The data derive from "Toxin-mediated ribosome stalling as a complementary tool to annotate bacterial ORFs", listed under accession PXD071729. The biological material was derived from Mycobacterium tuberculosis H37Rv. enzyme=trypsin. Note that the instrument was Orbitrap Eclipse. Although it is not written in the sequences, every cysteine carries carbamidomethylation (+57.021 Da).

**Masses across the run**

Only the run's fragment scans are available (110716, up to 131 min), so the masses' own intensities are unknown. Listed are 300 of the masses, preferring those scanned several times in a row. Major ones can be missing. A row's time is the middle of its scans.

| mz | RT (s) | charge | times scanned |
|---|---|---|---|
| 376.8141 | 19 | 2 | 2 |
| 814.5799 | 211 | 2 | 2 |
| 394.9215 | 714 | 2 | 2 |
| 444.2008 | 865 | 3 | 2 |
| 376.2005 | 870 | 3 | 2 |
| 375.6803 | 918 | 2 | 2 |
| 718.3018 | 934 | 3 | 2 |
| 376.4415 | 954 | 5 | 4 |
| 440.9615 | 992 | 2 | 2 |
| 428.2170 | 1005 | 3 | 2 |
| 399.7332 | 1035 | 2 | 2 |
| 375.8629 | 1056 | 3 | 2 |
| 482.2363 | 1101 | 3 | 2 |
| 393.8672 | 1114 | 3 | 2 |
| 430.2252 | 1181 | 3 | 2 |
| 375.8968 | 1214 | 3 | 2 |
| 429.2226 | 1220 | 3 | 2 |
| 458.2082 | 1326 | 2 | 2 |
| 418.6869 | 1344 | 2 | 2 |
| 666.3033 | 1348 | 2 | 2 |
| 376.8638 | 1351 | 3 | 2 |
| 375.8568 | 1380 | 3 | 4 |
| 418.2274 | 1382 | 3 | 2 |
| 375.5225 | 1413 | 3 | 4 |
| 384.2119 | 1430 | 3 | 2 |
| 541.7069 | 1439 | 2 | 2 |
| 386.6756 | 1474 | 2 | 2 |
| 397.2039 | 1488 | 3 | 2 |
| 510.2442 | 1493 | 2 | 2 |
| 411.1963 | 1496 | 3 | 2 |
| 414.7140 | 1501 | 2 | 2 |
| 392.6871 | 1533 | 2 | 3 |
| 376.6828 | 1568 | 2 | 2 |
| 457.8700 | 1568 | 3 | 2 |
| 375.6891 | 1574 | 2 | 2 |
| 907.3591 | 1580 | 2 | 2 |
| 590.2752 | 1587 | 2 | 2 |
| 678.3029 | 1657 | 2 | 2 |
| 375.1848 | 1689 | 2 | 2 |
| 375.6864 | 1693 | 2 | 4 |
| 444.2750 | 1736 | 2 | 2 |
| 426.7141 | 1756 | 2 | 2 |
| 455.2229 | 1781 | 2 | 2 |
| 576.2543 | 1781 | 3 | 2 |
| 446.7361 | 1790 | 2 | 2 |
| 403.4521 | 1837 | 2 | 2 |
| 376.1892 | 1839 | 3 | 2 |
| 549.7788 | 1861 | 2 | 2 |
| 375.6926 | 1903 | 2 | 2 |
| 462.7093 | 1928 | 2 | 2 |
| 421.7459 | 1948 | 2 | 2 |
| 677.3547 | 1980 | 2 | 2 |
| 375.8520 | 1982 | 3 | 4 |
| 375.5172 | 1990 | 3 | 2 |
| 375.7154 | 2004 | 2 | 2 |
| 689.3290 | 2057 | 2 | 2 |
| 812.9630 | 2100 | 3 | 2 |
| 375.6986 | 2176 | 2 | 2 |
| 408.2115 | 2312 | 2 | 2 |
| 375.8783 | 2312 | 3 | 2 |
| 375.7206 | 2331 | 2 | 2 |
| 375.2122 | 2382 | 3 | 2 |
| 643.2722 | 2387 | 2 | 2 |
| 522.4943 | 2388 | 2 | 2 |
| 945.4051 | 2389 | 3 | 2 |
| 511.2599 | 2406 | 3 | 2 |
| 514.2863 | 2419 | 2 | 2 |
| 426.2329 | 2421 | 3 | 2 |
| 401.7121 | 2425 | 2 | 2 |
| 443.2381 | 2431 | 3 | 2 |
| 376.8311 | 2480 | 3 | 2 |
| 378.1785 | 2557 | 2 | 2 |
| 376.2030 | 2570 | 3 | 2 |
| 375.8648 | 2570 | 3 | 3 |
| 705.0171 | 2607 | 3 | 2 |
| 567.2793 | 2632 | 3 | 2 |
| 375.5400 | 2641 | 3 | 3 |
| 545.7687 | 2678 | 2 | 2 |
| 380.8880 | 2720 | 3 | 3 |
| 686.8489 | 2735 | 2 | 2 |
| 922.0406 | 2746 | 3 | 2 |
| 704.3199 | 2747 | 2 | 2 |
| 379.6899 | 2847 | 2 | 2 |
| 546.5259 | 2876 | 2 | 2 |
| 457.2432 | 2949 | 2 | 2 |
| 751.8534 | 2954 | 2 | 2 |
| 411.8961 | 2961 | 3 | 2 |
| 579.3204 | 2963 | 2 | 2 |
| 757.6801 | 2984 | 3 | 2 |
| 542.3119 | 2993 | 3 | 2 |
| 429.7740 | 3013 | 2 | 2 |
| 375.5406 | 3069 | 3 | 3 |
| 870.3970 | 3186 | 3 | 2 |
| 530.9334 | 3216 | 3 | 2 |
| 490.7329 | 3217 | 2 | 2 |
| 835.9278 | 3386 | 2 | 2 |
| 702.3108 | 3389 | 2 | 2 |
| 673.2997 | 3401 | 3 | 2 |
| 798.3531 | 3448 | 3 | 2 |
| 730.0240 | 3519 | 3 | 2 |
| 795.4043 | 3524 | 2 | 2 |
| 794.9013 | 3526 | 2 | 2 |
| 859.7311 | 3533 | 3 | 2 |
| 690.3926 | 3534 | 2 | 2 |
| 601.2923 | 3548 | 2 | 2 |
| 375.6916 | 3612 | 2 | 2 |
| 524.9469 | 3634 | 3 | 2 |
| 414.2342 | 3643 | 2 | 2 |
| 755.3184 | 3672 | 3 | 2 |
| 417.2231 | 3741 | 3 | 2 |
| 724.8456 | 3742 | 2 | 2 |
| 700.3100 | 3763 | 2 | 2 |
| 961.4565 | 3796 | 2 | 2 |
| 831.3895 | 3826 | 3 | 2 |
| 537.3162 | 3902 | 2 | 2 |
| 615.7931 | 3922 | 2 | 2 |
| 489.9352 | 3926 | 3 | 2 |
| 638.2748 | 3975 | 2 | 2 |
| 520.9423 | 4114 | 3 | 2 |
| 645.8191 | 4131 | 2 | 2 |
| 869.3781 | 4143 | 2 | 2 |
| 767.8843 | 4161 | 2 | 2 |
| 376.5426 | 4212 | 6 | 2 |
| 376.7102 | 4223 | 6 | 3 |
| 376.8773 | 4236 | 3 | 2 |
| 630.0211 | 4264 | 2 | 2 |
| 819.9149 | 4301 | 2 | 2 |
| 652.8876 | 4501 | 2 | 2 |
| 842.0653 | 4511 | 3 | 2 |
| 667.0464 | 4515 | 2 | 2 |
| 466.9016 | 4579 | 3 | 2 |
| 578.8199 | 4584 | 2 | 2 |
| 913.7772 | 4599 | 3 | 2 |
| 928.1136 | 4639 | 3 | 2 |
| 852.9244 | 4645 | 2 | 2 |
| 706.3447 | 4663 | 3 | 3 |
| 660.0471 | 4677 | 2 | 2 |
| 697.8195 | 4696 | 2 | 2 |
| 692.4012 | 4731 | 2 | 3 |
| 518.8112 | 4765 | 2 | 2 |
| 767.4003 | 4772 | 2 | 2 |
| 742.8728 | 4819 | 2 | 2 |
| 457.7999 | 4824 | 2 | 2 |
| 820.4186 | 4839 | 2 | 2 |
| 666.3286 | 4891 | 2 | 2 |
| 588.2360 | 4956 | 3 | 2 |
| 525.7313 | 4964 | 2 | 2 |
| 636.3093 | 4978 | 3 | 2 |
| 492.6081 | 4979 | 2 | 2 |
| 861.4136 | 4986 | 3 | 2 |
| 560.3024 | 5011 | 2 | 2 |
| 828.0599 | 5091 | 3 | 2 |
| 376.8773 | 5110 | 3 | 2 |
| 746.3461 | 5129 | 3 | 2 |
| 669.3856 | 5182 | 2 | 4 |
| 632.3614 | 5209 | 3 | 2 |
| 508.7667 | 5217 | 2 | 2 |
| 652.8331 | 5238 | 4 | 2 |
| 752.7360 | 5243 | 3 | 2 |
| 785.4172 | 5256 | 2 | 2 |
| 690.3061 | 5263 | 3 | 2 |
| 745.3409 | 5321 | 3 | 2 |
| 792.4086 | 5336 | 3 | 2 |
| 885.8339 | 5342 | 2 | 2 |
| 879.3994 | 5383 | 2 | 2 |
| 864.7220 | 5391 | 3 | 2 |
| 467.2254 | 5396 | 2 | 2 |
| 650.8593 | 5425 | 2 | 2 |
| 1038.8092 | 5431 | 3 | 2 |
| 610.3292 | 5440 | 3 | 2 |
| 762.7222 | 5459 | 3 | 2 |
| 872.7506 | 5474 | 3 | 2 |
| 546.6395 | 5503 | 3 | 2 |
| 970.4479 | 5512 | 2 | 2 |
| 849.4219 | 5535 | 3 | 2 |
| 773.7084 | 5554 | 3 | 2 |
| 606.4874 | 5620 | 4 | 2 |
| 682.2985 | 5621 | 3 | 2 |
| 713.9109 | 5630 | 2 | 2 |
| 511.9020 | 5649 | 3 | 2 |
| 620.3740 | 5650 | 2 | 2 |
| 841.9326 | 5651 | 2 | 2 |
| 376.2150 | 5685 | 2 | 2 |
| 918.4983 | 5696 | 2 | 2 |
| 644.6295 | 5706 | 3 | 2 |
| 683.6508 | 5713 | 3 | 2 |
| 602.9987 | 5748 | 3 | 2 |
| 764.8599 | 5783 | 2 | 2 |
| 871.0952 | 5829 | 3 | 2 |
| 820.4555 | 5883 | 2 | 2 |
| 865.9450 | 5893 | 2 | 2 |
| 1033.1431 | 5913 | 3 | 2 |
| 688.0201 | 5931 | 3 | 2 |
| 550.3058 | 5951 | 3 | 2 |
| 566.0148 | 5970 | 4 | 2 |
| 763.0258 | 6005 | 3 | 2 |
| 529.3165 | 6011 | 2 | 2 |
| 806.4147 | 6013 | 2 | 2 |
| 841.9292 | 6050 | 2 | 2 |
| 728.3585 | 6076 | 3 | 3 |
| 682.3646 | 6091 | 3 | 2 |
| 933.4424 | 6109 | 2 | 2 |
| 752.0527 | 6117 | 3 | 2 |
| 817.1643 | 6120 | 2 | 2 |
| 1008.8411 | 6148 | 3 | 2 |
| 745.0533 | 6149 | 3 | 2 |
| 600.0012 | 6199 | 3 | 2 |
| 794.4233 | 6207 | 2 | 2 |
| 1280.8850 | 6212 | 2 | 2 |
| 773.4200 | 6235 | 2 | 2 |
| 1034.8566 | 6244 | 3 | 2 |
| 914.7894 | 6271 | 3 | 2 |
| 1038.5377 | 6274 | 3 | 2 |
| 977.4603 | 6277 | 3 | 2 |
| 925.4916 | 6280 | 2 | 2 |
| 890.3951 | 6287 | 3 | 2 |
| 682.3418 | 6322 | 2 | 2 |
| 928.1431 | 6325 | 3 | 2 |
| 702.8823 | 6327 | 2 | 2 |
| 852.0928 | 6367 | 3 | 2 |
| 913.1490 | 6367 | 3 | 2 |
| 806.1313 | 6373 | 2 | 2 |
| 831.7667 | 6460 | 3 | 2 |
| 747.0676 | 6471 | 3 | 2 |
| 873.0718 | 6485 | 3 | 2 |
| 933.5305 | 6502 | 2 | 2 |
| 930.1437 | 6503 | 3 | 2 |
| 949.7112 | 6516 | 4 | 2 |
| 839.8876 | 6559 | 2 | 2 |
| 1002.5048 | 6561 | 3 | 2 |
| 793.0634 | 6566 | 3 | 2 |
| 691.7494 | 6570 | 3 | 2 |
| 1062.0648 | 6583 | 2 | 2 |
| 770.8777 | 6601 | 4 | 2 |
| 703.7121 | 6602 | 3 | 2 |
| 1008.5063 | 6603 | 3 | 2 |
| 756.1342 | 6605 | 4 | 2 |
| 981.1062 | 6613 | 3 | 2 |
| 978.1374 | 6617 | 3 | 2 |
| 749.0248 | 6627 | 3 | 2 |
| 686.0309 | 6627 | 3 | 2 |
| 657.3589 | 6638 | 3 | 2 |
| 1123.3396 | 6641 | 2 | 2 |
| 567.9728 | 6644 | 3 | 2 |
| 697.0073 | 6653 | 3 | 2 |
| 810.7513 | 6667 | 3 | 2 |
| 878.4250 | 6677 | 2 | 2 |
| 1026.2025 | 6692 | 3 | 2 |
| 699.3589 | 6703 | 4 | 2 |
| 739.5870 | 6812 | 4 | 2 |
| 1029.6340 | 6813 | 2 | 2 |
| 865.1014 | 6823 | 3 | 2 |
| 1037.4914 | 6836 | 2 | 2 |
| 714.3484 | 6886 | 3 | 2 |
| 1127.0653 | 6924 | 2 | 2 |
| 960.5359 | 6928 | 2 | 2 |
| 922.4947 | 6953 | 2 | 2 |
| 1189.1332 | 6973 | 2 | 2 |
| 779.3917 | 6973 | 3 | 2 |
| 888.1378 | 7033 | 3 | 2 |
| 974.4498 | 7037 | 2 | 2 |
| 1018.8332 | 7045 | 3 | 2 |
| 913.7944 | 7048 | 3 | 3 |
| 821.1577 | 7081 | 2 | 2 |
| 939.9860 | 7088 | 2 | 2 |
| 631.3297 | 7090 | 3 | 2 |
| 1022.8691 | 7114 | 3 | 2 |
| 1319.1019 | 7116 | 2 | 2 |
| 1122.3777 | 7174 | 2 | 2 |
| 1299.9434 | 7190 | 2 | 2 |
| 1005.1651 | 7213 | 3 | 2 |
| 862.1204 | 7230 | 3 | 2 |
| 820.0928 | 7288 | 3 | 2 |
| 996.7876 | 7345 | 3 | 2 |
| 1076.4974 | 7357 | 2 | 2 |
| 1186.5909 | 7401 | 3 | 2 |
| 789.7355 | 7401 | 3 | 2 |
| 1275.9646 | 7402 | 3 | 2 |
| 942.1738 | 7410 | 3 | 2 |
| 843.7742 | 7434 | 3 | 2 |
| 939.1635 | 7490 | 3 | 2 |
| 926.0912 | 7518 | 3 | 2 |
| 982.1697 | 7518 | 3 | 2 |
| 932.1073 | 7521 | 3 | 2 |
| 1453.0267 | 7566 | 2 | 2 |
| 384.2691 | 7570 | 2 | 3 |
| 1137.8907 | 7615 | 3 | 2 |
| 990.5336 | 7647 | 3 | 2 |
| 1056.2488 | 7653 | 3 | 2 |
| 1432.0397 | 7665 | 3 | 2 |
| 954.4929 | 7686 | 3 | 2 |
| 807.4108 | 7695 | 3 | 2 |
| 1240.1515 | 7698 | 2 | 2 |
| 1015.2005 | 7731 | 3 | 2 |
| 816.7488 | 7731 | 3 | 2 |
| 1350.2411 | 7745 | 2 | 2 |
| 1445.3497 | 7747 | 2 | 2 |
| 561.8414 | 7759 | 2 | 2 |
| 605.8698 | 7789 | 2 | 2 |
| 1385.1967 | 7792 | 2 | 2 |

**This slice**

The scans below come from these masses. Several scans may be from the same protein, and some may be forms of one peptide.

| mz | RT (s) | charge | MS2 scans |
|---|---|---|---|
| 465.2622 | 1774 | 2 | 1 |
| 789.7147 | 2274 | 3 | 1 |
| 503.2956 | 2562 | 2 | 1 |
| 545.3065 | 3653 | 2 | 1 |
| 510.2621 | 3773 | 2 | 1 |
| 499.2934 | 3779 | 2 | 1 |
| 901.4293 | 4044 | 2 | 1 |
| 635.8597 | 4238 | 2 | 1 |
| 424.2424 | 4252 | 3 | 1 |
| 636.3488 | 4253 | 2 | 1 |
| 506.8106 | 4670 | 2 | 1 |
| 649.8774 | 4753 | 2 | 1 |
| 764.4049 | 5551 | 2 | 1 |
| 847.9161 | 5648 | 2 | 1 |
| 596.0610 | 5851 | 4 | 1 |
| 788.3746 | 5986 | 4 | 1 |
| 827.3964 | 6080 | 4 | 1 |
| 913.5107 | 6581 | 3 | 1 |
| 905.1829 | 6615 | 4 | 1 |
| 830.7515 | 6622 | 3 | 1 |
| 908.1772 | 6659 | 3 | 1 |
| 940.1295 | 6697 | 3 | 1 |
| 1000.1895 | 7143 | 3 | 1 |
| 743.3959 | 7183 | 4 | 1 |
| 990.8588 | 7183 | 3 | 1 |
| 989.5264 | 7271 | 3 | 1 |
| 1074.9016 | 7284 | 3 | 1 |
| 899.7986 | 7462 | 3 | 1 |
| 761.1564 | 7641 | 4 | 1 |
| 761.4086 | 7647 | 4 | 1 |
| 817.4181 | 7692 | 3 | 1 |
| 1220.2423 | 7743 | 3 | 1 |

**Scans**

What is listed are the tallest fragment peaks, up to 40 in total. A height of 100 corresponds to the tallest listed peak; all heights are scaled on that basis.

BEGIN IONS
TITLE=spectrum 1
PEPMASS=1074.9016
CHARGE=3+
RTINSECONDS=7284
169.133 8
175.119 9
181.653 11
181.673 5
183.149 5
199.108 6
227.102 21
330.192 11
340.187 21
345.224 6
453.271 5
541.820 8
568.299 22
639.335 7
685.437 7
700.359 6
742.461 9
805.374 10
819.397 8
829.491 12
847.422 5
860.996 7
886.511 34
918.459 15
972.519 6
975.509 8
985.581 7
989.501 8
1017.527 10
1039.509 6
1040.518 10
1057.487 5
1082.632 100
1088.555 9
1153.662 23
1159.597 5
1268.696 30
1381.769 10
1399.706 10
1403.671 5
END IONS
Peptide call: VAGLDDAYLVAAEDVPELLDAPVGSGGAVLAVR
Estimated probability: 99%
Could also be: none close
Protein: Conserved protein (Rv3256c, O05899)
Fragment ions: 175.12 y1, 199.11 int PE-CO, 227.10 int PE, 340.19 int PEL, 345.22 y3, 453.27 int PELL, 541.82 y12++, 568.30 int PELLD, 639.34 int PELLDA, 685.44 y7, 742.46 y8, 805.37 b8, 829.49 y9, 886.51 y10, 918.46 b9, 985.58 y11, 1017.53 b10, 1082.63 y12, 1088.56 b11, 1153.66 y13, 1159.60 b12, 1268.70 y14, 1381.77 y15, 1403.67 b14

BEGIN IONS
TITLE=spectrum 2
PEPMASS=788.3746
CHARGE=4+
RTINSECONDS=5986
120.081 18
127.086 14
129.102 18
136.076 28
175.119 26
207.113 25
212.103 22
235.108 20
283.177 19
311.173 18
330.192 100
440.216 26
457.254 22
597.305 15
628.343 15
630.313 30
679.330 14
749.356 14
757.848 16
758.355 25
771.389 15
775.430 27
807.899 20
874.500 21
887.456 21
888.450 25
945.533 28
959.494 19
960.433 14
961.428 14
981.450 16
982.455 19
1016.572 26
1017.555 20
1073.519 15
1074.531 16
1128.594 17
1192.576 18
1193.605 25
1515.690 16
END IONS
Peptide call: LHEGQTTMTVPGGVEVPVETDDIDHFGNR
Estimated probability: 60%
Could also be: none close
Protein: DNA-directed RNA polymerase subunit beta (rpoB, P9WGY9), if the peptide is right
Fragment ions: 120.08 F immonium, 175.12 y1, 630.31 y5, 749.36 b7-H2O, 757.85 y13++, 758.36 y13++ 13C, 981.45 b9-H2O, 982.46 b9-H2O 13C, 1192.58 y22++
Probable second peptide in the scan: VAQDFAAVATDLVTR [z=2] - 775.43 y7, 874.50 y8, 945.53 y9, 1016.57 y10

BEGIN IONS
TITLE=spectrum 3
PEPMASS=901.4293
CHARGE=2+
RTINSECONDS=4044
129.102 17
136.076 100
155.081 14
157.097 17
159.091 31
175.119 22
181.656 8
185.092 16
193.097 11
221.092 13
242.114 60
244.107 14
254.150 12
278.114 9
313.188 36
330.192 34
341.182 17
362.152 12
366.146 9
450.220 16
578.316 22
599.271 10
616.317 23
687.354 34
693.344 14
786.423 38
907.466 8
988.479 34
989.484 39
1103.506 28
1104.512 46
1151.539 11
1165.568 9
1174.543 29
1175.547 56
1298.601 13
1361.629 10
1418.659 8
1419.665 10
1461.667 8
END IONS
Peptide call: SPGVYFDETIDKSTDK
Estimated probability: 99%
Could also be: none close
Protein: DNA-directed RNA polymerase subunit beta (rpoB, P9WGY9)
Fragment ions: 129.10 y1-H2O, 136.08 Y immonium, 157.10 a2, 185.09 b2, 242.11 b3, 254.15 int PGV, 313.19 a4, 341.18 b4, 450.22 y4, 578.32 y5, 693.34 y6, 907.47 y8, 1151.54 y10, 1298.60 y11, 1461.67 y12
Probable second peptide in the scan: YGYGWADSDVAGANAQR [z=2] - 175.12 y1, 221.09 b2, 616.32 y6, 687.35 y7, 786.42 y8, 988.48 y10, 1103.51 y11, 1174.54 y12

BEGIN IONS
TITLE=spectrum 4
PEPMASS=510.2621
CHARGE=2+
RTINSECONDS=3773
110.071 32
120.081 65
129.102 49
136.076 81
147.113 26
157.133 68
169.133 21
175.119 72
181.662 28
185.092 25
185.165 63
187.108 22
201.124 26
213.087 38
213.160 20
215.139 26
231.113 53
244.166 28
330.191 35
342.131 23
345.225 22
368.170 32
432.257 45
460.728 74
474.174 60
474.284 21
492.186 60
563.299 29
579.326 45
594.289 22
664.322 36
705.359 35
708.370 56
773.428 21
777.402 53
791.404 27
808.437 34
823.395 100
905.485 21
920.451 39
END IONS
Peptide call: VPDEFGLSR
Estimated probability: 99%
Could also be: none close
Protein: Conserved protein (Rv3256c, O05899)
Fragment ions: 120.08 F immonium, 169.13 a2, 175.12 y1, 342.13 int PDE, 432.26 y4, 460.73 y8++, 579.33 y5, 708.37 y6, 823.40 y7, 920.45 y8

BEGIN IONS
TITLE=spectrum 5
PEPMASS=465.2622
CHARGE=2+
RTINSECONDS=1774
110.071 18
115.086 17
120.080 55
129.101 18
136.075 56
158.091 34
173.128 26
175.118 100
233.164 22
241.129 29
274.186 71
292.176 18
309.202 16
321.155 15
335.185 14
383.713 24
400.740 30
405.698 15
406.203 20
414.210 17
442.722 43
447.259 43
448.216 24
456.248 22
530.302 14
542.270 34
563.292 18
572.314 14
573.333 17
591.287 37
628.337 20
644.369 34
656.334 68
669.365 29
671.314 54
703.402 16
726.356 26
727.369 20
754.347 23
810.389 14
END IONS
Peptide call: ERAGLEVR
Estimated probability: 99%
Could also be: none close
Protein: DNA-directed RNA polymerase subunit beta (rpoB, P9WGY9)
Fragment ions: 158.09 y1-NH3, 175.12 y1, 274.19 y2, 400.74 y7++, 414.21 b4, 573.33 y5, 628.34 a6, 644.37 y6, 656.33 b6
Probable second peptide in the scan: TREGFYR [z=2] - 542.27 y4, 591.29 b5, 671.31 y5, 754.35 b6

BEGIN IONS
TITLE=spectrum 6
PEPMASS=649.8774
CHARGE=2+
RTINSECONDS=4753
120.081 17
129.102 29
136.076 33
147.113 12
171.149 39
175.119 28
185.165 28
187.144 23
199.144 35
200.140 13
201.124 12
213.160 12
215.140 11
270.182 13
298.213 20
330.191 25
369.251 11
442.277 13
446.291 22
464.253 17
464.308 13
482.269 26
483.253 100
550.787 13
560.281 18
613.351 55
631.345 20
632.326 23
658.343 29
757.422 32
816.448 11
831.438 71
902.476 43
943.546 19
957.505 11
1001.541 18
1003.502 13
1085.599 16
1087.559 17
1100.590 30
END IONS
Peptide call: VVVVAPYEGPLR
Estimated probability: 99%
Could also be: none close
Protein: Conserved protein (Rv3256c, O05899)
Fragment ions: 136.08 Y immonium, 171.15 a2, 175.12 y1, 199.14 b2, 270.18 int VVA, 298.21 b3, 369.25 int VVVA, 442.28 y4, 831.44 y7, 902.48 y8, 1001.54 y9

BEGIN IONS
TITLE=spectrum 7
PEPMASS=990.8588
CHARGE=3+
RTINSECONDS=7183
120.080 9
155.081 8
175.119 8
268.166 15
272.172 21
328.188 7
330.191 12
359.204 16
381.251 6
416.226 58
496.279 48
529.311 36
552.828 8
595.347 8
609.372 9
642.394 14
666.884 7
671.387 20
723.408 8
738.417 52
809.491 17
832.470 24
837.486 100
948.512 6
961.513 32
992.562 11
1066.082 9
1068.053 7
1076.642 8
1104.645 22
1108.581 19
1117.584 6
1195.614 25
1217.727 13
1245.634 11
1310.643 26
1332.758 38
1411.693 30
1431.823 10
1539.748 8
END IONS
Peptide call: LREPLEVPGLLDVQTDSFEW[Trp->Kynurenin]LIGSPR
Estimated probability: 90%
Could also be: none close
Protein: DNA-directed RNA polymerase subunit beta (rpoB, P9WGY9)
Fragment ions: 120.08 F immonium, 155.08 int PG, 175.12 y1, 268.17 int PGL, 272.17 y2, 328.19 int LDV, 359.20 y3, 381.25 int PGLL, 416.23 y4, 496.28 int PGLLD, 529.31 y5, 552.83 b10++, 595.35 int PGLLDV, 609.37 b5, 642.39 y6, 666.88 b12++, 738.42 b6, 809.49 a7, 832.47 y7, 837.49 b7, 961.51 y8, 1076.64 a10, 1104.65 b10, 1108.58 y9, 1195.61 y10, 1217.73 b11, 1310.64 y11, 1332.76 b12, 1411.69 y12, 1431.82 b13, 1539.75 y13

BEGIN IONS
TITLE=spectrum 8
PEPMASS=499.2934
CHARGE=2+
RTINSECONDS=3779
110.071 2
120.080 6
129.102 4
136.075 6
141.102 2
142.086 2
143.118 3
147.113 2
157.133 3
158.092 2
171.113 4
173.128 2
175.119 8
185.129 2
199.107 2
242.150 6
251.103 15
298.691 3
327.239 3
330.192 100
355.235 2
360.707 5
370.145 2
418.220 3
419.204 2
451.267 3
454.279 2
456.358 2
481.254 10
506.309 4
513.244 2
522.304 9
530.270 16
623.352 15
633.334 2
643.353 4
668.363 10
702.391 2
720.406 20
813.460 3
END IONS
Peptide call: LGALGPGGLSR
Estimated probability: 90%
Could also be: none close
Protein: a variant or close relative of DNA-directed RNA polymerase subunit beta (rpoB, P9WGY9)
Fragment ions: 143.12 a2, 158.09 y1-NH3, 171.11 b2, 175.12 y1, 242.15 b3, 327.24 a4, 355.24 b4, 623.35 b8, 643.35 y7

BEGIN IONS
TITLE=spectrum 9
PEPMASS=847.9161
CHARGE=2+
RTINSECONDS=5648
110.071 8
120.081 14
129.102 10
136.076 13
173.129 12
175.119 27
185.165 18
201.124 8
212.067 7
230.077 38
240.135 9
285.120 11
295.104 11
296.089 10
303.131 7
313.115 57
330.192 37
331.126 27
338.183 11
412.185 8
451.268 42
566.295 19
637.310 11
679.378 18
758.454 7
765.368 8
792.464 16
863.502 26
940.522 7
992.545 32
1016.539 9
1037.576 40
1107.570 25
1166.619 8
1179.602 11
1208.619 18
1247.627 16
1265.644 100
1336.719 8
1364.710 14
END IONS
Peptide call: DNTVGTDEALLDIYR
Estimated probability: 99%
Could also be: none close
Protein: DNA-directed RNA polymerase subunit beta (rpoB, P9WGY9)
Fragment ions: 136.08 Y immonium, 173.13 int TV-CO, 175.12 y1, 201.12 int TV, 212.07 b2-H2O, 230.08 b2, 303.13 a3, 313.12 b3-H2O, 331.13 b3, 338.18 y2, 412.19 b4-H2O, 451.27 y3, 566.30 y4, 679.38 y5, 792.46 y6, 863.50 y7, 992.55 y8, 1107.57 y9, 1208.62 y10, 1247.63 y11-H2O, 1265.64 y11, 1364.71 y12
Probable second peptide in the scan: IVTGGVESALAAHAVEPPPSTLAAQR [z=3] - 940.52 y9, 1037.58 y10, 1166.62 y11, 1336.72 y13

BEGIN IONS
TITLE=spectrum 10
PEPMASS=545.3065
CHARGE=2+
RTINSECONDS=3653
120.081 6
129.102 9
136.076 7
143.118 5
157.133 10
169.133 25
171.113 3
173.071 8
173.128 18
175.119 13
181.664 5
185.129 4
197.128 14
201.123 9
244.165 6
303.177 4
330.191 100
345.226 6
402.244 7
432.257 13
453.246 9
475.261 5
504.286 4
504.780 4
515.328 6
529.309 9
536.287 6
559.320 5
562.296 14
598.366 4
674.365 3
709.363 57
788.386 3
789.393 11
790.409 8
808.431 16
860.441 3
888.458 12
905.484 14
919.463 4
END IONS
Peptide call: LAPVFSAQTR
Estimated probability: 99%
Could also be: none close
Protein: Phosphoenolpyruvate guanylyltransferase (fbiD, P9WP83)
Fragment ions: 120.08 F immonium, 157.13 a2, 175.12 y1, 185.13 b2, 453.25 y8++, 475.26 y4, 562.30 y5, 709.36 y6, 808.43 y7, 888.46 y8-NH3, 905.48 y8

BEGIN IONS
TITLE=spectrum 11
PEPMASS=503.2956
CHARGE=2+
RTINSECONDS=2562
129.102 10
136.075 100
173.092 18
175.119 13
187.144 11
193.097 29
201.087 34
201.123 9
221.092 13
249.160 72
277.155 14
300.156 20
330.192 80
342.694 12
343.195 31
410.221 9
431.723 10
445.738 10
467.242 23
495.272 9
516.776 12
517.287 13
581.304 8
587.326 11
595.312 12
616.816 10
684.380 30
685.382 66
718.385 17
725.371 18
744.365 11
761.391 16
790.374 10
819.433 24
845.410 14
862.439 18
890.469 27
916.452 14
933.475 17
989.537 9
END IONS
Peptide call: KLVNAGFTR
Estimated probability: 60%
Could also be: none close
Protein: Steroid C26-monooxygenase (cyp142, P9WPL5), if the peptide is right
Fragment ions: 175.12 y1

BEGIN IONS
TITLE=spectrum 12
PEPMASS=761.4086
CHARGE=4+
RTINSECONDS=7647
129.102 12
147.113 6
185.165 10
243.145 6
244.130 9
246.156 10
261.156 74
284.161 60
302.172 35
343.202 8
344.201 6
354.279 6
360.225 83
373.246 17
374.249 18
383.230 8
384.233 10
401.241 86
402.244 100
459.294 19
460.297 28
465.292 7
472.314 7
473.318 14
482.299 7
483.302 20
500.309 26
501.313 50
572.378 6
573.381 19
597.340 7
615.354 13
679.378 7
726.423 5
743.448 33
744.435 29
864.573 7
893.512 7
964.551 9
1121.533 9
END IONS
Peptide call: LGLHVGEPITSSTLTEEDVVATIEYLVR selected as M+1
Estimated probability: 60%
Could also be: none close
Protein: DNA-directed RNA polymerase subunit beta (rpoB, P9WGY9), if the peptide is right
Fragment ions: 679.38 y5, 893.51 y7, 964.55 y8

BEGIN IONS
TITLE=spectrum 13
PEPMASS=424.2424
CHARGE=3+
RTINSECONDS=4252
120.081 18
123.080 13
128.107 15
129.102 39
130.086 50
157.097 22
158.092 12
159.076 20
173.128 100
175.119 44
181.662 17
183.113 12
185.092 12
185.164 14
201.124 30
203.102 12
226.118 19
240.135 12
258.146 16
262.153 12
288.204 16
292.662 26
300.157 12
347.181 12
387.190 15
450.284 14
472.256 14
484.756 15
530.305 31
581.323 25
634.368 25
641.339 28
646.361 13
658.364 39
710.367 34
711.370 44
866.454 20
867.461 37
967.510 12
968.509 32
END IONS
Peptide call: TVGELIQNQIR
Estimated probability: 99%
Could also be: none close
Protein: DNA-directed RNA polymerase subunit beta (rpoB, P9WGY9)
Fragment ions: 158.09 y1-NH3, 173.13 a2, 175.12 y1, 183.11 b2-H2O, 201.12 b2, 240.14 b3-H2O, 258.15 b3, 288.20 y2, 300.16 int GEL, 387.19 b4, 530.31 y4, 641.34 y5-NH3, 658.36 y5

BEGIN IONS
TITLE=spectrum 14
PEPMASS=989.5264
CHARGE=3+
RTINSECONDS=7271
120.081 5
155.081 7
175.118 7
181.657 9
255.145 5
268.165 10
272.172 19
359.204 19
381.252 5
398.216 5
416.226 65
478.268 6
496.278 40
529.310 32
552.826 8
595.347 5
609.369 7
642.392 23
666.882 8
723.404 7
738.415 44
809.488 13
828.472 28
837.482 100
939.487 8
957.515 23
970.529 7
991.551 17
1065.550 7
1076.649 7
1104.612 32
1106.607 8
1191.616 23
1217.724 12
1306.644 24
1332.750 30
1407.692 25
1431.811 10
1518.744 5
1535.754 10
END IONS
Compared with scan 7, the neutral mass is about 4.00 Da lighter. The peaks in common include scan 7's b12++, b13, y1, y2, y3, y4, y5 and y6. Moved by the same mass: that scan's y7 to 828.47, y8 to 957.52, y10 to 1191.62, y11 to 1306.64, y12 to 1407.69.
Peptide call: LREPLEVPGLLDVQTDSFEWLIGSPR
Estimated probability: 99%
Could also be: none close
Protein: DNA-directed RNA polymerase subunit beta (rpoB, P9WGY9)
Fragment ions: 120.08 F immonium, 155.08 int PG, 175.12 y1, 255.15 y2-NH3, 268.17 int PGL, 272.17 y2, 359.20 y3, 381.25 int PGLL, 398.22 y4-H2O, 416.23 y4, 496.28 int PGLLD, 529.31 y5, 552.83 b10++, 595.35 int PGLLDV, 609.37 b5, 642.39 y6, 666.88 b12++, 738.42 b6, 809.49 a7, 828.47 y7, 837.48 b7, 957.52 y8, 991.55 b9, 1065.55 y19++, 1191.62 y10, 1217.72 b11, 1306.64 y11, 1332.75 b12, 1407.69 y12, 1431.81 b13, 1535.75 y13

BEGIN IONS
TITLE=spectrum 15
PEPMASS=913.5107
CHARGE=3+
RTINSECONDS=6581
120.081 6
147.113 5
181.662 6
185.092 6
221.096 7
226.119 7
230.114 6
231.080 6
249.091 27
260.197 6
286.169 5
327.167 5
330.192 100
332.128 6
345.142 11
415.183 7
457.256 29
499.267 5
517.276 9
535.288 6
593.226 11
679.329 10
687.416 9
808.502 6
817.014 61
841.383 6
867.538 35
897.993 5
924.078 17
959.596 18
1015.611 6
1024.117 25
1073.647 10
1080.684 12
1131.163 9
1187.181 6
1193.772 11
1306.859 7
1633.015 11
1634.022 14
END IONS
Peptide call: M[Oxidation]TTQDVEAITPQTLINIRPVVAAIK
Estimated probability: 99%
Could also be: none close
Protein: DNA-directed RNA polymerase subunit beta (rpoB, P9WGY9)
Fragment ions: 147.11 y1, 185.09 b2-CH4SO, 221.10 a2, 226.12 int PQ, 230.11 int TQ, 231.08 b2-H2O, 249.09 b2, 260.20 y2, 327.17 int TPQ, 332.13 b3-H2O, 345.14 int TQD, 415.18 int DVEA, 593.23 b5, 808.50 y15-NH3++, 817.01 y15++, 867.54 y16++, 924.08 y17++, 959.60 y18++, 1015.61 y19-NH3++, 1024.12 y19++, 1073.65 y20++, 1080.68 y10, 1131.16 y21++, 1193.77 y11, 1306.86 y12, 1633.02 y15, 1634.02 y15 13C

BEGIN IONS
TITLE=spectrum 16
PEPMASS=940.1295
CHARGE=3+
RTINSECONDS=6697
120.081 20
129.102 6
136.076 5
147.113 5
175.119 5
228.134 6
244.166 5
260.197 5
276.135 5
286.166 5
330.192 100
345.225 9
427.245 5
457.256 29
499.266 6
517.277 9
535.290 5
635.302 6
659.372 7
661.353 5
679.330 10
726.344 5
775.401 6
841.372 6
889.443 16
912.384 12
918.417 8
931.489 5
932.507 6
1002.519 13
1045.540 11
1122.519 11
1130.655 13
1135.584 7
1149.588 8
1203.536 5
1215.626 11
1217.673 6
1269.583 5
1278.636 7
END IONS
Peptide call: DKDM[Oxidation]TYAAPLFVTAEFINNNTGEIK
Estimated probability: 90%
Could also be: none close
Protein: DNA-directed RNA polymerase subunit beta (rpoB, P9WGY9)
Fragment ions: 120.08 F immonium, 129.10 y1-H2O, 136.08 Y immonium, 147.11 y1, 260.20 y2, 635.30 b11++, 661.35 y6, 726.34 b13-H2O++, 775.40 y7, 889.44 y8, 912.38 b8, 1002.52 y9, 1122.52 b10, 1149.59 y10, 1269.58 b11, 1278.64 y11

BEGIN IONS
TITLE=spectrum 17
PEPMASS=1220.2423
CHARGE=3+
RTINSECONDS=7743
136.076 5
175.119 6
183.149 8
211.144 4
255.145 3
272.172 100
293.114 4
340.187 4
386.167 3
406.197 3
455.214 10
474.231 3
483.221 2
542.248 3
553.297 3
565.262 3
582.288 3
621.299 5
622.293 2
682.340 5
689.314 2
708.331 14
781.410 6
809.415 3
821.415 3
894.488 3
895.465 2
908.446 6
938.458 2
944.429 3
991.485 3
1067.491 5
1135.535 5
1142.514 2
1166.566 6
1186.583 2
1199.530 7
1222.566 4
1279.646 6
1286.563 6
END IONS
Peptide call: GDVNPVGGLEEVLYELSPIEDFSGSM[Oxidation]SLSFSDPR
Estimated probability: 99%
Could also be: none close
Protein: DNA-directed RNA polymerase subunit beta (rpoB, P9WGY9)
Fragment ions: 136.08 Y immonium, 175.12 y1, 183.15 int PI-CO, 211.14 int PI, 255.15 y2-NH3, 272.17 y2, 293.11 int YE, 340.19 int PIE, 386.17 b4, 406.20 int LYE, 455.21 int PIED, 474.23 y4, 483.22 b5, 553.30 int PVGGLE, 565.26 b6-NH3, 582.29 b6, 621.30 y5, 689.31 int PIEDFS, 708.33 y6, 809.42 b9, 821.42 y7, 908.45 y8, 938.46 b10, 944.43 y17++, 991.49 y9-CH4SO, 1067.49 b11, 1135.54 y11-CH4SO, 1142.51 y10, 1166.57 b12, 1199.53 y11, 1222.57 y12-CH4SO, 1279.65 b13, 1286.56 y12

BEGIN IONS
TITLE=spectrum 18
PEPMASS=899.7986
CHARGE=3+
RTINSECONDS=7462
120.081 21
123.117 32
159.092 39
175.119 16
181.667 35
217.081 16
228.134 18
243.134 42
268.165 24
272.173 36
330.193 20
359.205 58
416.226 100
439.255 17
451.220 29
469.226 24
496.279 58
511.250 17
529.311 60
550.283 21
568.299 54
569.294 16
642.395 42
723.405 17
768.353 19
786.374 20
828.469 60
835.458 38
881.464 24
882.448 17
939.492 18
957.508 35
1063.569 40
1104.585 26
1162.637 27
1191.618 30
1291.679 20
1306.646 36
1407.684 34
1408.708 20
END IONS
Relative to scan 14, the neutral mass is about 269.18 Da lighter. Recurring here: that scan's y4, y5, y6, y7, y8, y10, y11 and y12. Moved by the same mass: that scan's b6 to 469.23 (b4 here), b7 to 568.30 (b5 here), b12 to 1063.57 (b10 here), b13 to 1162.64 (b11 here).
Peptide call: EPLEVPGLLDVQTDSFEWLIGSPR
Estimated probability: 99%
Could also be: none close
Protein: DNA-directed RNA polymerase subunit beta (rpoB, P9WGY9)
Fragment ions: 120.08 F immonium, 159.09 W immonium, 175.12 y1, 217.08 int TD, 228.13 int VQ, 243.13 int LE, 268.17 int PGL, 272.17 y2, 359.21 y3, 416.23 y4, 439.26 int PLEV, 451.22 b4-H2O, 469.23 b4, 496.28 int PGLLD, 529.31 y5, 550.28 b5-H2O, 568.30 b5, 642.40 y6, 828.47 y7, 835.46 b8, 957.51 y8, 1063.57 b10, 1104.59 y9, 1162.64 b11, 1191.62 y10, 1306.65 y11, 1407.68 y12

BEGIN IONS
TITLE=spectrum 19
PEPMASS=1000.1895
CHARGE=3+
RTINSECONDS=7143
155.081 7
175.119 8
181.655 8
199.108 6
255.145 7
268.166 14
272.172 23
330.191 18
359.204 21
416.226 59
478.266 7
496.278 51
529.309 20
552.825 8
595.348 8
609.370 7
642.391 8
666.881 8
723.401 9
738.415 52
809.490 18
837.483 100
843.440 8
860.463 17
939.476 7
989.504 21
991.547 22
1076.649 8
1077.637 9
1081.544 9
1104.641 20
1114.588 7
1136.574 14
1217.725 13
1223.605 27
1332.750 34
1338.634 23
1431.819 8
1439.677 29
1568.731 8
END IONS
Compared with scan 14, the neutral mass is about 31.99 Da heavier. The peaks in common include that scan's b12++, b13, y1, y2, y3, y4, y5 and y6. Moved by the same mass: that scan's y7 to 860.46, y8 to 989.50, y10 to 1223.61, y11 to 1338.63, y12 to 1439.68.
Peptide call: LREPLEVPGLLDVQTDSFEW[Dioxidation]LIGSPR
Estimated probability: 90%
Could also be: none close
Protein: DNA-directed RNA polymerase subunit beta (rpoB, P9WGY9)
Fragment ions: 155.08 int PG, 175.12 y1, 255.15 y2-NH3, 268.17 int PGL, 272.17 y2, 359.20 y3, 416.23 y4, 496.28 int PGLLD, 529.31 y5, 552.83 b10++, 595.35 int PGLLDV, 609.37 b5, 642.39 y6, 666.88 b12++, 738.42 b6, 809.49 a7, 837.48 b7, 843.44 y7-NH3, 860.46 y7, 989.50 y8, 1076.65 a10, 1081.54 y19++, 1104.64 b10, 1136.57 y9, 1217.73 b11, 1223.61 y10, 1332.75 b12, 1338.63 y11, 1431.82 b13, 1439.68 y12

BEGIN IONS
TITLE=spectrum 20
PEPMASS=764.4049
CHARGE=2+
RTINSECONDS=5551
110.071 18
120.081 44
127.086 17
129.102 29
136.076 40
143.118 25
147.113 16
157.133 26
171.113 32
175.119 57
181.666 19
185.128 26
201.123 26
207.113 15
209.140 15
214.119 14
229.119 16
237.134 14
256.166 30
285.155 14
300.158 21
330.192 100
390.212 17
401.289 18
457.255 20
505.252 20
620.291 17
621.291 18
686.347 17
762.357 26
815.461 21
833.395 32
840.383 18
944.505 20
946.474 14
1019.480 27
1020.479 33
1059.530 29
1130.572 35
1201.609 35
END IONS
Peptide call: AIAAAADEGELDLLR
Estimated probability: 99%
Could also be: none close
Protein: Conserved protein (Rv3256c, O05899)
Fragment ions: 157.13 a2, 175.12 y1, 185.13 b2, 214.12 int AAA, 256.17 b3, 285.16 int AAAA, 300.16 int GEL, 401.29 y3, 815.46 y7, 944.51 y8, 1059.53 y9, 1130.57 y10, 1201.61 y11

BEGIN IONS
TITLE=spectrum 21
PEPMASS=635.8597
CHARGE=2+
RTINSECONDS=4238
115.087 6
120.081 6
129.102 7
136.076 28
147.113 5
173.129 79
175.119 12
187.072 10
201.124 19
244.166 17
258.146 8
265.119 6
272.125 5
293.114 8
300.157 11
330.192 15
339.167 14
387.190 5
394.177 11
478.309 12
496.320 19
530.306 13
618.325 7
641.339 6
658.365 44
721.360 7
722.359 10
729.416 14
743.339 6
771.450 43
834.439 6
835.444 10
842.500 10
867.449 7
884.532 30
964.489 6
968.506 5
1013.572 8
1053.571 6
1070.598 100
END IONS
Same neutral mass as scan 13, at another charge and at about the same time. The peaks in common include scan 13's b2, b3, b4, y1, y4 and y5.
Peptide call: TVGELIQNQIR
Estimated probability: 99%
Could also be: none close
Protein: DNA-directed RNA polymerase subunit beta (rpoB, P9WGY9)
Fragment ions: 173.13 a2, 175.12 y1, 187.07 int GE, 201.12 b2, 258.15 b3, 300.16 int GEL, 387.19 b4, 530.31 y4, 641.34 y5-NH3, 658.37 y5, 771.45 y6, 884.53 y7, 1013.57 y8, 1053.57 y9-NH3, 1070.60 y9

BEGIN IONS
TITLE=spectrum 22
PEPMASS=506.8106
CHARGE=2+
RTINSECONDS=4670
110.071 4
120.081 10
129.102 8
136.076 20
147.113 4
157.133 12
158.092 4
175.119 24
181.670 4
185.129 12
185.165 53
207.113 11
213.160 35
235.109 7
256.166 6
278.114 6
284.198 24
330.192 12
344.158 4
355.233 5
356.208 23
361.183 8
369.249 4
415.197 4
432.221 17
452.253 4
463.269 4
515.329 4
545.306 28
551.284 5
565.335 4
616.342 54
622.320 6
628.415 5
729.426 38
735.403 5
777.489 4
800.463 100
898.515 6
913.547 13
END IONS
Peptide call: VLALALAGER
Estimated probability: 99%
Could also be: none close
Protein: Conserved protein (Rv3256c, O05899)
Fragment ions: 157.13 int LA-CO, 158.09 y1-NH3, 175.12 y1, 185.13 int LA, 185.17 a2, 213.16 b2, 256.17 int ALA, 284.20 b3, 344.16 y3-NH3, 356.21 y7-H2O++, 361.18 y3, 369.25 int LALA, 415.20 y4-NH3, 432.22 y4, 545.31 y5, 616.34 y6, 729.43 y7, 800.46 y8, 913.55 y9

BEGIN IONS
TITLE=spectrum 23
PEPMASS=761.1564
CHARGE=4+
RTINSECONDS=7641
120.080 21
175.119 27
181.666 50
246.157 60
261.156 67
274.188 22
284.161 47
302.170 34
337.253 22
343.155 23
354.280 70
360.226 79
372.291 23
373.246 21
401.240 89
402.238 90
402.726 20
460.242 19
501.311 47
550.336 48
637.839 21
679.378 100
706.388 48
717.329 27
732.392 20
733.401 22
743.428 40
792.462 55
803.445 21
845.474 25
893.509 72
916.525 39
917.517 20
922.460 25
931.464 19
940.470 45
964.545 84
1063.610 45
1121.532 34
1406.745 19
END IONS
Peptide call: LGLHVGEPITSSTLTEEDVVATIEYLVR
Estimated probability: 90%
Could also be: none close
Protein: DNA-directed RNA polymerase subunit beta (rpoB, P9WGY9)
Fragment ions: 175.12 y1, 274.19 y2, 284.16 int ITS-H2O, 302.17 int ITS, 550.34 y4, 637.84 b13-H2O++, 679.38 y5, 706.39 b7, 792.46 y6, 803.45 b8, 893.51 y7, 916.53 b9, 931.46 b18-H2O++, 940.47 b18++, 964.55 y8, 1063.61 y9, 1406.75 y12

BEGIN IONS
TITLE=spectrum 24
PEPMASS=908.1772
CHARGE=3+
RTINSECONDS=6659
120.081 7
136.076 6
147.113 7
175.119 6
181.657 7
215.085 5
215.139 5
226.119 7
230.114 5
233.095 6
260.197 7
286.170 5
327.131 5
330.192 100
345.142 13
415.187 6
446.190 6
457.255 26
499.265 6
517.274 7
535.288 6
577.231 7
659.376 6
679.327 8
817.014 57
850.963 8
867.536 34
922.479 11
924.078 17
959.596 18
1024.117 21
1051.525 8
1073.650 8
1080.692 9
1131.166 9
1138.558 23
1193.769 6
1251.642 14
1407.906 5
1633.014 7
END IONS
Compared with scan 15, the neutral mass is about 16.00 Da lighter. Shared peaks include scan 15's y15, y15++, y16++, y17++, y18++, y19++, y20++ and y21++. Moved by the same mass: that scan's b2 to 233.10, b5 to 577.23.
Peptide call: MTTQDVEAITPQTLINIRPVVAAIK
Estimated probability: 99%
Could also be: none close
Protein: DNA-directed RNA polymerase subunit beta (rpoB, P9WGY9)
Fragment ions: 147.11 y1, 215.09 b2-H2O, 215.14 int IT, 226.12 int PQ, 230.11 int TQ, 233.10 b2, 260.20 y2, 327.13 int TQD-H2O, 345.14 int TQD, 446.19 int TTQD, 577.23 b5, 817.01 y15++, 867.54 y16++, 924.08 y17++, 959.60 y18++, 1024.12 y19++, 1073.65 y20++, 1080.69 y10, 1131.17 y21++, 1193.77 y11, 1407.91 y13, 1633.01 y15
Probable second peptide in the scan: TGDSGFLSEGELFIMGR [z=2] - 175.12 y1, 922.48 y8, 1051.53 y9, 1138.56 y10, 1251.64 y11

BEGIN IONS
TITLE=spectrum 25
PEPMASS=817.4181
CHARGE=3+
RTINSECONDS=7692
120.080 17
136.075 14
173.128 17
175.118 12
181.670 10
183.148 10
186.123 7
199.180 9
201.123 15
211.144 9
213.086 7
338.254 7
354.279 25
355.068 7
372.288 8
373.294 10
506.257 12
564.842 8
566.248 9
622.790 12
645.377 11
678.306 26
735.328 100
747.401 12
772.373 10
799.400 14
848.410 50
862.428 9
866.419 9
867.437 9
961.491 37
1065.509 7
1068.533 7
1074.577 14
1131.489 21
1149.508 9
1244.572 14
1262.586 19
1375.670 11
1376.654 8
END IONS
Peptide call: LSDDELVM[Oxidation]ETLLILIGGDETTR selected as M+1
Estimated probability: 99%
Could also be: none close
Protein: Steroid C26-monooxygenase (cyp142, P9WPL5)
Fragment ions: 173.13 a2, 175.12 y1, 201.12 b2, 506.26 y4, 678.31 y6, 735.33 y7, 772.37 b7, 848.41 y8, 961.49 y9, 1074.58 y10, 1131.49 b10-H2O, 1149.51 b10, 1244.57 b11-H2O, 1262.59 b11, 1375.67 b12

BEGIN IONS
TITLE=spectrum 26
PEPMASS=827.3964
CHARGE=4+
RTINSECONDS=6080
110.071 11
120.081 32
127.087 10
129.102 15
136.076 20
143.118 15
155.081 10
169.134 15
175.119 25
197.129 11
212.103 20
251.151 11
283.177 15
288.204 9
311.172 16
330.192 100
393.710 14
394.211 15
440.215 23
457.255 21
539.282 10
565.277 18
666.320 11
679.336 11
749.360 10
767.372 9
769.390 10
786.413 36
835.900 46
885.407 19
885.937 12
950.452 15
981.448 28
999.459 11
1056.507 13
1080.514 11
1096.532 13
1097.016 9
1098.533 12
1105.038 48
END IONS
Peptide call: LHEGQTTMTVPGGVEVPVETDDIDHFGNRR
Estimated probability: 90%
Could also be: none close
Protein: DNA-directed RNA polymerase subunit beta (rpoB, P9WGY9)
Fragment ions: 110.07 H immonium, 120.08 F immonium, 127.09 int PG-CO, 155.08 int PG, 169.13 int VP-CO, 175.12 y1, 197.13 int VP, 212.10 int PGG, 251.15 b2, 311.17 int VPGG, 393.71 y6++, 440.22 int PGGVE, 539.28 int PGGVEV, 565.28 b5, 666.32 b6, 749.36 b7-H2O, 767.37 b7, 769.39 y6-NH3, 786.41 y6, 835.90 y14++, 981.45 b9-H2O, 999.46 b9, 1056.51 y19++, 1080.51 b10-H2O, 1096.53 y20-NH3++, 1098.53 b10, 1105.04 y20++

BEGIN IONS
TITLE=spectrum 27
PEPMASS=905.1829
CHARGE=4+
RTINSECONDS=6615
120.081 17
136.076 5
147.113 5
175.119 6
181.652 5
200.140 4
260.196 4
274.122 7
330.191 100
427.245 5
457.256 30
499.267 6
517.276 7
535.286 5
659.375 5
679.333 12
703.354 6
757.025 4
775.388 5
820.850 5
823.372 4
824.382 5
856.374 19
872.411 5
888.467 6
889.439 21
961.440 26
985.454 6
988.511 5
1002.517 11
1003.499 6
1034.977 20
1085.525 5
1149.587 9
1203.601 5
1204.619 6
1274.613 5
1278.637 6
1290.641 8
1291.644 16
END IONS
Against scan 16, the neutral mass is about 799.34 Da heavier. The peaks in common include scan 16's y1, y2, y7, y8, y9, y10 and y11. Moved by the same mass, divided by the ion's charge: that scan's b11++ to 1034.98 (b18++ here).
Peptide call: APVDECKDKDM[Oxidation]TYAAPLFVTAEFINNNTGEIK
Estimated probability: 90%
Could also be: none close
Protein: DNA-directed RNA polymerase subunit beta (rpoB, P9WGY9)
Fragment ions: 120.08 F immonium, 136.08 Y immonium, 147.11 y1, 260.20 y2, 757.03 b20+++, 775.39 y7, 820.85 b14++, 856.37 b15++, 872.41 y8-NH3, 889.44 y8, 961.44 b17++, 1002.52 y9, 1034.98 b18++, 1149.59 y10, 1278.64 y11

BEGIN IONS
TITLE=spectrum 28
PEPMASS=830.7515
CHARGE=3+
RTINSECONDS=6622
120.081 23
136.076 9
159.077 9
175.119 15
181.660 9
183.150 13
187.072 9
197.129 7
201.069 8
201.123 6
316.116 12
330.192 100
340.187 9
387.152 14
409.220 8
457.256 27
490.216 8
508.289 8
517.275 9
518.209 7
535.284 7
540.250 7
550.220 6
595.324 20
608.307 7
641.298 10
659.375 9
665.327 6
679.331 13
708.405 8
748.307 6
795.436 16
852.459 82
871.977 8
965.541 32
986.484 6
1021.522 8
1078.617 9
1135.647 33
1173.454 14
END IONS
Peptide call: M[Oxidation]CPIETPEGPNIGLIGSLSVYAR
Estimated probability: 50%
Could also be: M[Oxidation]CPIETPEGPNIGLLGSLSVYAR, probability 50%
The I/L forms fit the peaks equally well.
Protein: DNA-directed RNA polymerase subunit beta (rpoB, P9WGY9)
Fragment ions, taking the likeliest candidate: 136.08 Y immonium, 159.08 int EG-CO, 175.12 y1, 187.07 int EG, 201.12 int SL, 340.19 int PIE, 409.22 y3, 490.22 a4, 508.29 y4, 518.21 b4, 595.32 y5, 608.31 int PEGPNI, 708.41 y6, 748.31 b6, 795.44 y7, 852.46 y8, 871.98 y17++, 965.54 y9, 1078.62 y10, 1135.65 y11

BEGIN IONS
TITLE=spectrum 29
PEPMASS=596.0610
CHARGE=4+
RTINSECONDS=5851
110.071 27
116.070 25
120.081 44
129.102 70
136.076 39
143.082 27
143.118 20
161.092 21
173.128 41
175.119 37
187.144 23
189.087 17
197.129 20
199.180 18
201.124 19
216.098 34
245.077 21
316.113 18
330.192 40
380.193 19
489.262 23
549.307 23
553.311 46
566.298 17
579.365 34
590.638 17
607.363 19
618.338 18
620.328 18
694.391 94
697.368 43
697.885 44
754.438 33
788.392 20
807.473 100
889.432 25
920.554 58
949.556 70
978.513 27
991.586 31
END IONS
Peptide call: STLEKDNTVGTDEALLDIYRK
Estimated probability: 99%
Could also be: none close
Protein: DNA-directed RNA polymerase subunit beta (rpoB, P9WGY9)
Fragment ions: 129.10 y1-H2O, 136.08 Y immonium, 161.09 a2, 189.09 b2, 316.11 int DEA, 579.37 y4, 618.34 y10++, 694.39 y5, 697.37 y12++, 788.39 b7, 807.47 y6, 889.43 b8, 920.55 y7, 991.59 y8

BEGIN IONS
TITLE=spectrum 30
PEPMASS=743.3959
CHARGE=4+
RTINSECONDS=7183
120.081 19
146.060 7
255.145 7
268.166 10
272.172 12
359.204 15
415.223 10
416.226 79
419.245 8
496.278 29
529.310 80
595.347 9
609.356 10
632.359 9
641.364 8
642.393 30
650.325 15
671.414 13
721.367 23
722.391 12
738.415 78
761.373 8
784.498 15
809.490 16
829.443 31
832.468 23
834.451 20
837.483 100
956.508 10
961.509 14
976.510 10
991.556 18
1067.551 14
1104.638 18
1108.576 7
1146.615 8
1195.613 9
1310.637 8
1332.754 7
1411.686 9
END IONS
Same neutral mass as scan 7, at another charge and at about the same time. Recurring here: scan 7's y5, y6, y7, y8, y9, y10, y11 and y12.
Peptide call: LREPLEVPGLLDVQTDSFEW[Trp->Kynurenin]LIGSPR
Estimated probability: 90%
Could also be: none close
Protein: DNA-directed RNA polymerase subunit beta (rpoB, P9WGY9)
Fragment ions: 120.08 F immonium, 255.15 y2-NH3, 268.17 int PGL, 272.17 y2, 359.20 y3, 416.23 y4, 419.25 b7++, 496.28 int PGLLD, 529.31 y5, 595.35 int PGLLDV, 642.39 y6, 738.42 b6, 761.37 y13-H2O++, 809.49 a7, 832.47 y7, 837.48 b7, 961.51 y8, 991.56 b9, 1067.55 y19++, 1104.64 b10, 1108.58 y9, 1195.61 y10, 1310.64 y11, 1332.75 b12, 1411.69 y12

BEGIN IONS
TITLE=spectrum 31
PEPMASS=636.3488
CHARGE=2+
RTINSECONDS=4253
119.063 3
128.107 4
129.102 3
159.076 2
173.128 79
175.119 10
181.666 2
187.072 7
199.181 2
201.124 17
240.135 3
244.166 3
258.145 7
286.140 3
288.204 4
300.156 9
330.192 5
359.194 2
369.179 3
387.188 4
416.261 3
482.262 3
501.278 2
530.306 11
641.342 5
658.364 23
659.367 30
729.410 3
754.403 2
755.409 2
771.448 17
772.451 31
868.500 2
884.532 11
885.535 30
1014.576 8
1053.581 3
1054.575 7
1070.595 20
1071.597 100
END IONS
Peptide call: TVGELIQNQIR selected as M+1
Estimated probability: 90%
Could also be: none close
Protein: DNA-directed RNA polymerase subunit beta (rpoB, P9WGY9)
Fragment ions: 159.08 int GE-CO, 173.13 a2, 175.12 y1, 187.07 int GE, 201.12 b2, 240.14 b3-H2O, 258.15 b3, 286.14 int VGE, 288.20 y2, 300.16 int GEL, 359.19 a4, 369.18 b4-H2O, 387.19 b4, 416.26 y3, 482.26 b5-H2O, 530.31 y4, 641.34 y5-NH3, 658.36 y5, 659.37 y5 13C, 771.45 y6, 772.45 y6 13C, 884.53 y7, 885.54 y7 13C, 1070.60 y9, 1071.60 y9 13C

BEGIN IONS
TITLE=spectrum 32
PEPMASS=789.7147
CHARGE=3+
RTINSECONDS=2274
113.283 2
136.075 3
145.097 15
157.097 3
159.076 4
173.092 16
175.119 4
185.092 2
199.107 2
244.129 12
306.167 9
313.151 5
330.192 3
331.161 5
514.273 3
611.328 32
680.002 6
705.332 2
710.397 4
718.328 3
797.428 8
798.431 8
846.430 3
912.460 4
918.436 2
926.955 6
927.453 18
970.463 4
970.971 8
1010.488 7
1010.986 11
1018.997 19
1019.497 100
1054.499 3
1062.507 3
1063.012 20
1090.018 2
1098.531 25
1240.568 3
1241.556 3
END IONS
Peptide call: TAASPSPSRPQSSSNN[Deamidated]SVPGAPNR
Estimated probability: 85%
Could also be: none close
Protein: DNA-directed RNA polymerase subunit beta (rpoB, P9WGY9)
Fragment ions: 145.10 a2, 157.10 int SP-CO, 159.08 int AS, 173.09 b2, 175.12 y1, 185.09 int SP, 244.13 b3, 306.17 y6++, 313.15 b4-H2O, 331.16 b4, 514.27 y5, 611.33 y6, 710.40 y7, 797.43 y8, 798.43 y8 13C, 912.46 y9, 918.44 b19-H2O++, 926.96 y18++, 970.46 y19++, 970.97 y19++ 13C, 1010.49 y20-NH3++, 1010.99 y20-NH3++ 13C, 1019.00 y20++, 1062.51 y21++

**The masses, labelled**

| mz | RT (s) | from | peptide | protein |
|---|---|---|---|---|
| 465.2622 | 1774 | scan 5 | ERAGLEVR | rpoB |
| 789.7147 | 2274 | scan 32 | TAASPSPSRPQSSSNN[Deamidated]SVPGAPNR | rpoB |
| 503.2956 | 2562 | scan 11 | KLVNAGFTR (uncertain) | cyp142, if the peptide is right |
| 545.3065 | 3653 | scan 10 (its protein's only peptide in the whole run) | LAPVFSAQTR | fbiD (rests on one peptide) |
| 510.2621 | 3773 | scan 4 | VPDEFGLSR | Conserved protein (O05899) |
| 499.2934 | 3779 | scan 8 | LGALGPGGLSR | a variant or close relative of rpoB |
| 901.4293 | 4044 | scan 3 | SPGVYFDETIDKSTDK | rpoB |
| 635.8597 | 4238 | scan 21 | TVGELIQNQIR | rpoB |
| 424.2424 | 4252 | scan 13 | TVGELIQNQIR | rpoB |
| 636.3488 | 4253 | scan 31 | TVGELIQNQIR selected as M+1 | rpoB |
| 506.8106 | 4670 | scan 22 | VLALALAGER | Conserved protein (O05899) |
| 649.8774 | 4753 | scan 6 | VVVVAPYEGPLR | Conserved protein (O05899) |
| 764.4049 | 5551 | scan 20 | AIAAAADEGELDLLR | Conserved protein (O05899) |
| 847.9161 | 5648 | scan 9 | DNTVGTDEALLDIYR | rpoB |
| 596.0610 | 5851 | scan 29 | STLEKDNTVGTDEALLDIYRK | rpoB |
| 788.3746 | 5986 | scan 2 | LHEGQTTMTVPGGVEVPVETDDIDHFGNR (uncertain) | rpoB, if the peptide is right |
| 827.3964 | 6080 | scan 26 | LHEGQTTMTVPGGVEVPVETDDIDHFGNRR | rpoB |
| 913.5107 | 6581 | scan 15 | M[Oxidation]TTQDVEAITPQTLINIRPVVAAIK | rpoB |
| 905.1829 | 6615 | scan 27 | APVDECKDKDM[Oxidation]TYAAPLFVTAEFINNNTGEIK | rpoB |
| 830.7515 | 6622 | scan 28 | M[Oxidation]CPIETPEGPNIGLIGSLSVYAR (I or L uncertain) | rpoB |
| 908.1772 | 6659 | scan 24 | MTTQDVEAITPQTLINIRPVVAAIK | rpoB |
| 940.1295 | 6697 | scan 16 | DKDM[Oxidation]TYAAPLFVTAEFINNNTGEIK | rpoB |
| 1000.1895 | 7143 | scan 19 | LREPLEVPGLLDVQTDSFEW[Dioxidation]LIGSPR | rpoB |
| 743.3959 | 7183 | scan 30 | LREPLEVPGLLDVQTDSFEW[Trp->Kynurenin]LIGSPR | rpoB |
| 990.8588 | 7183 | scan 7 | LREPLEVPGLLDVQTDSFEW[Trp->Kynurenin]LIGSPR | rpoB |
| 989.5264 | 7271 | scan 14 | LREPLEVPGLLDVQTDSFEWLIGSPR | rpoB |
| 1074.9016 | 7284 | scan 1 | VAGLDDAYLVAAEDVPELLDAPVGSGGAVLAVR | Conserved protein (O05899) |
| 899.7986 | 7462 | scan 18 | EPLEVPGLLDVQTDSFEWLIGSPR | rpoB |
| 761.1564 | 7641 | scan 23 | LGLHVGEPITSSTLTEEDVVATIEYLVR | rpoB |
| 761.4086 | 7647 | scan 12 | LGLHVGEPITSSTLTEEDVVATIEYLVR selected as M+1 (uncertain) | rpoB, if the peptide is right |
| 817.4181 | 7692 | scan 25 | LSDDELVM[Oxidation]ETLLILIGGDETTR selected as M+1 | cyp142 |
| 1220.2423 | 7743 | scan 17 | GDVNPVGGLEEVLYELSPIEDFSGSM[Oxidation]SLSFSDPR | rpoB |

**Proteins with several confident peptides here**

- Scans 1, 4, 6, 20 and 22: 5 peptides of Conserved protein (Rv3256c, O05899). These scans cover residues 36-50, 128-139, 155-163, 285-294 and 301-333 of its 346 residues.
- Scans 3, 5, 7, 8, 9, 13, 14, 15, 16, 17, 18, 19, 21, 23, 24, 26, 27, 28, 29, 30, 31 and 32: 16 peptides of DNA-directed RNA polymerase subunit beta (rpoB, P9WGY9) or of its close relatives. Scans 2 and 12 may belong here too.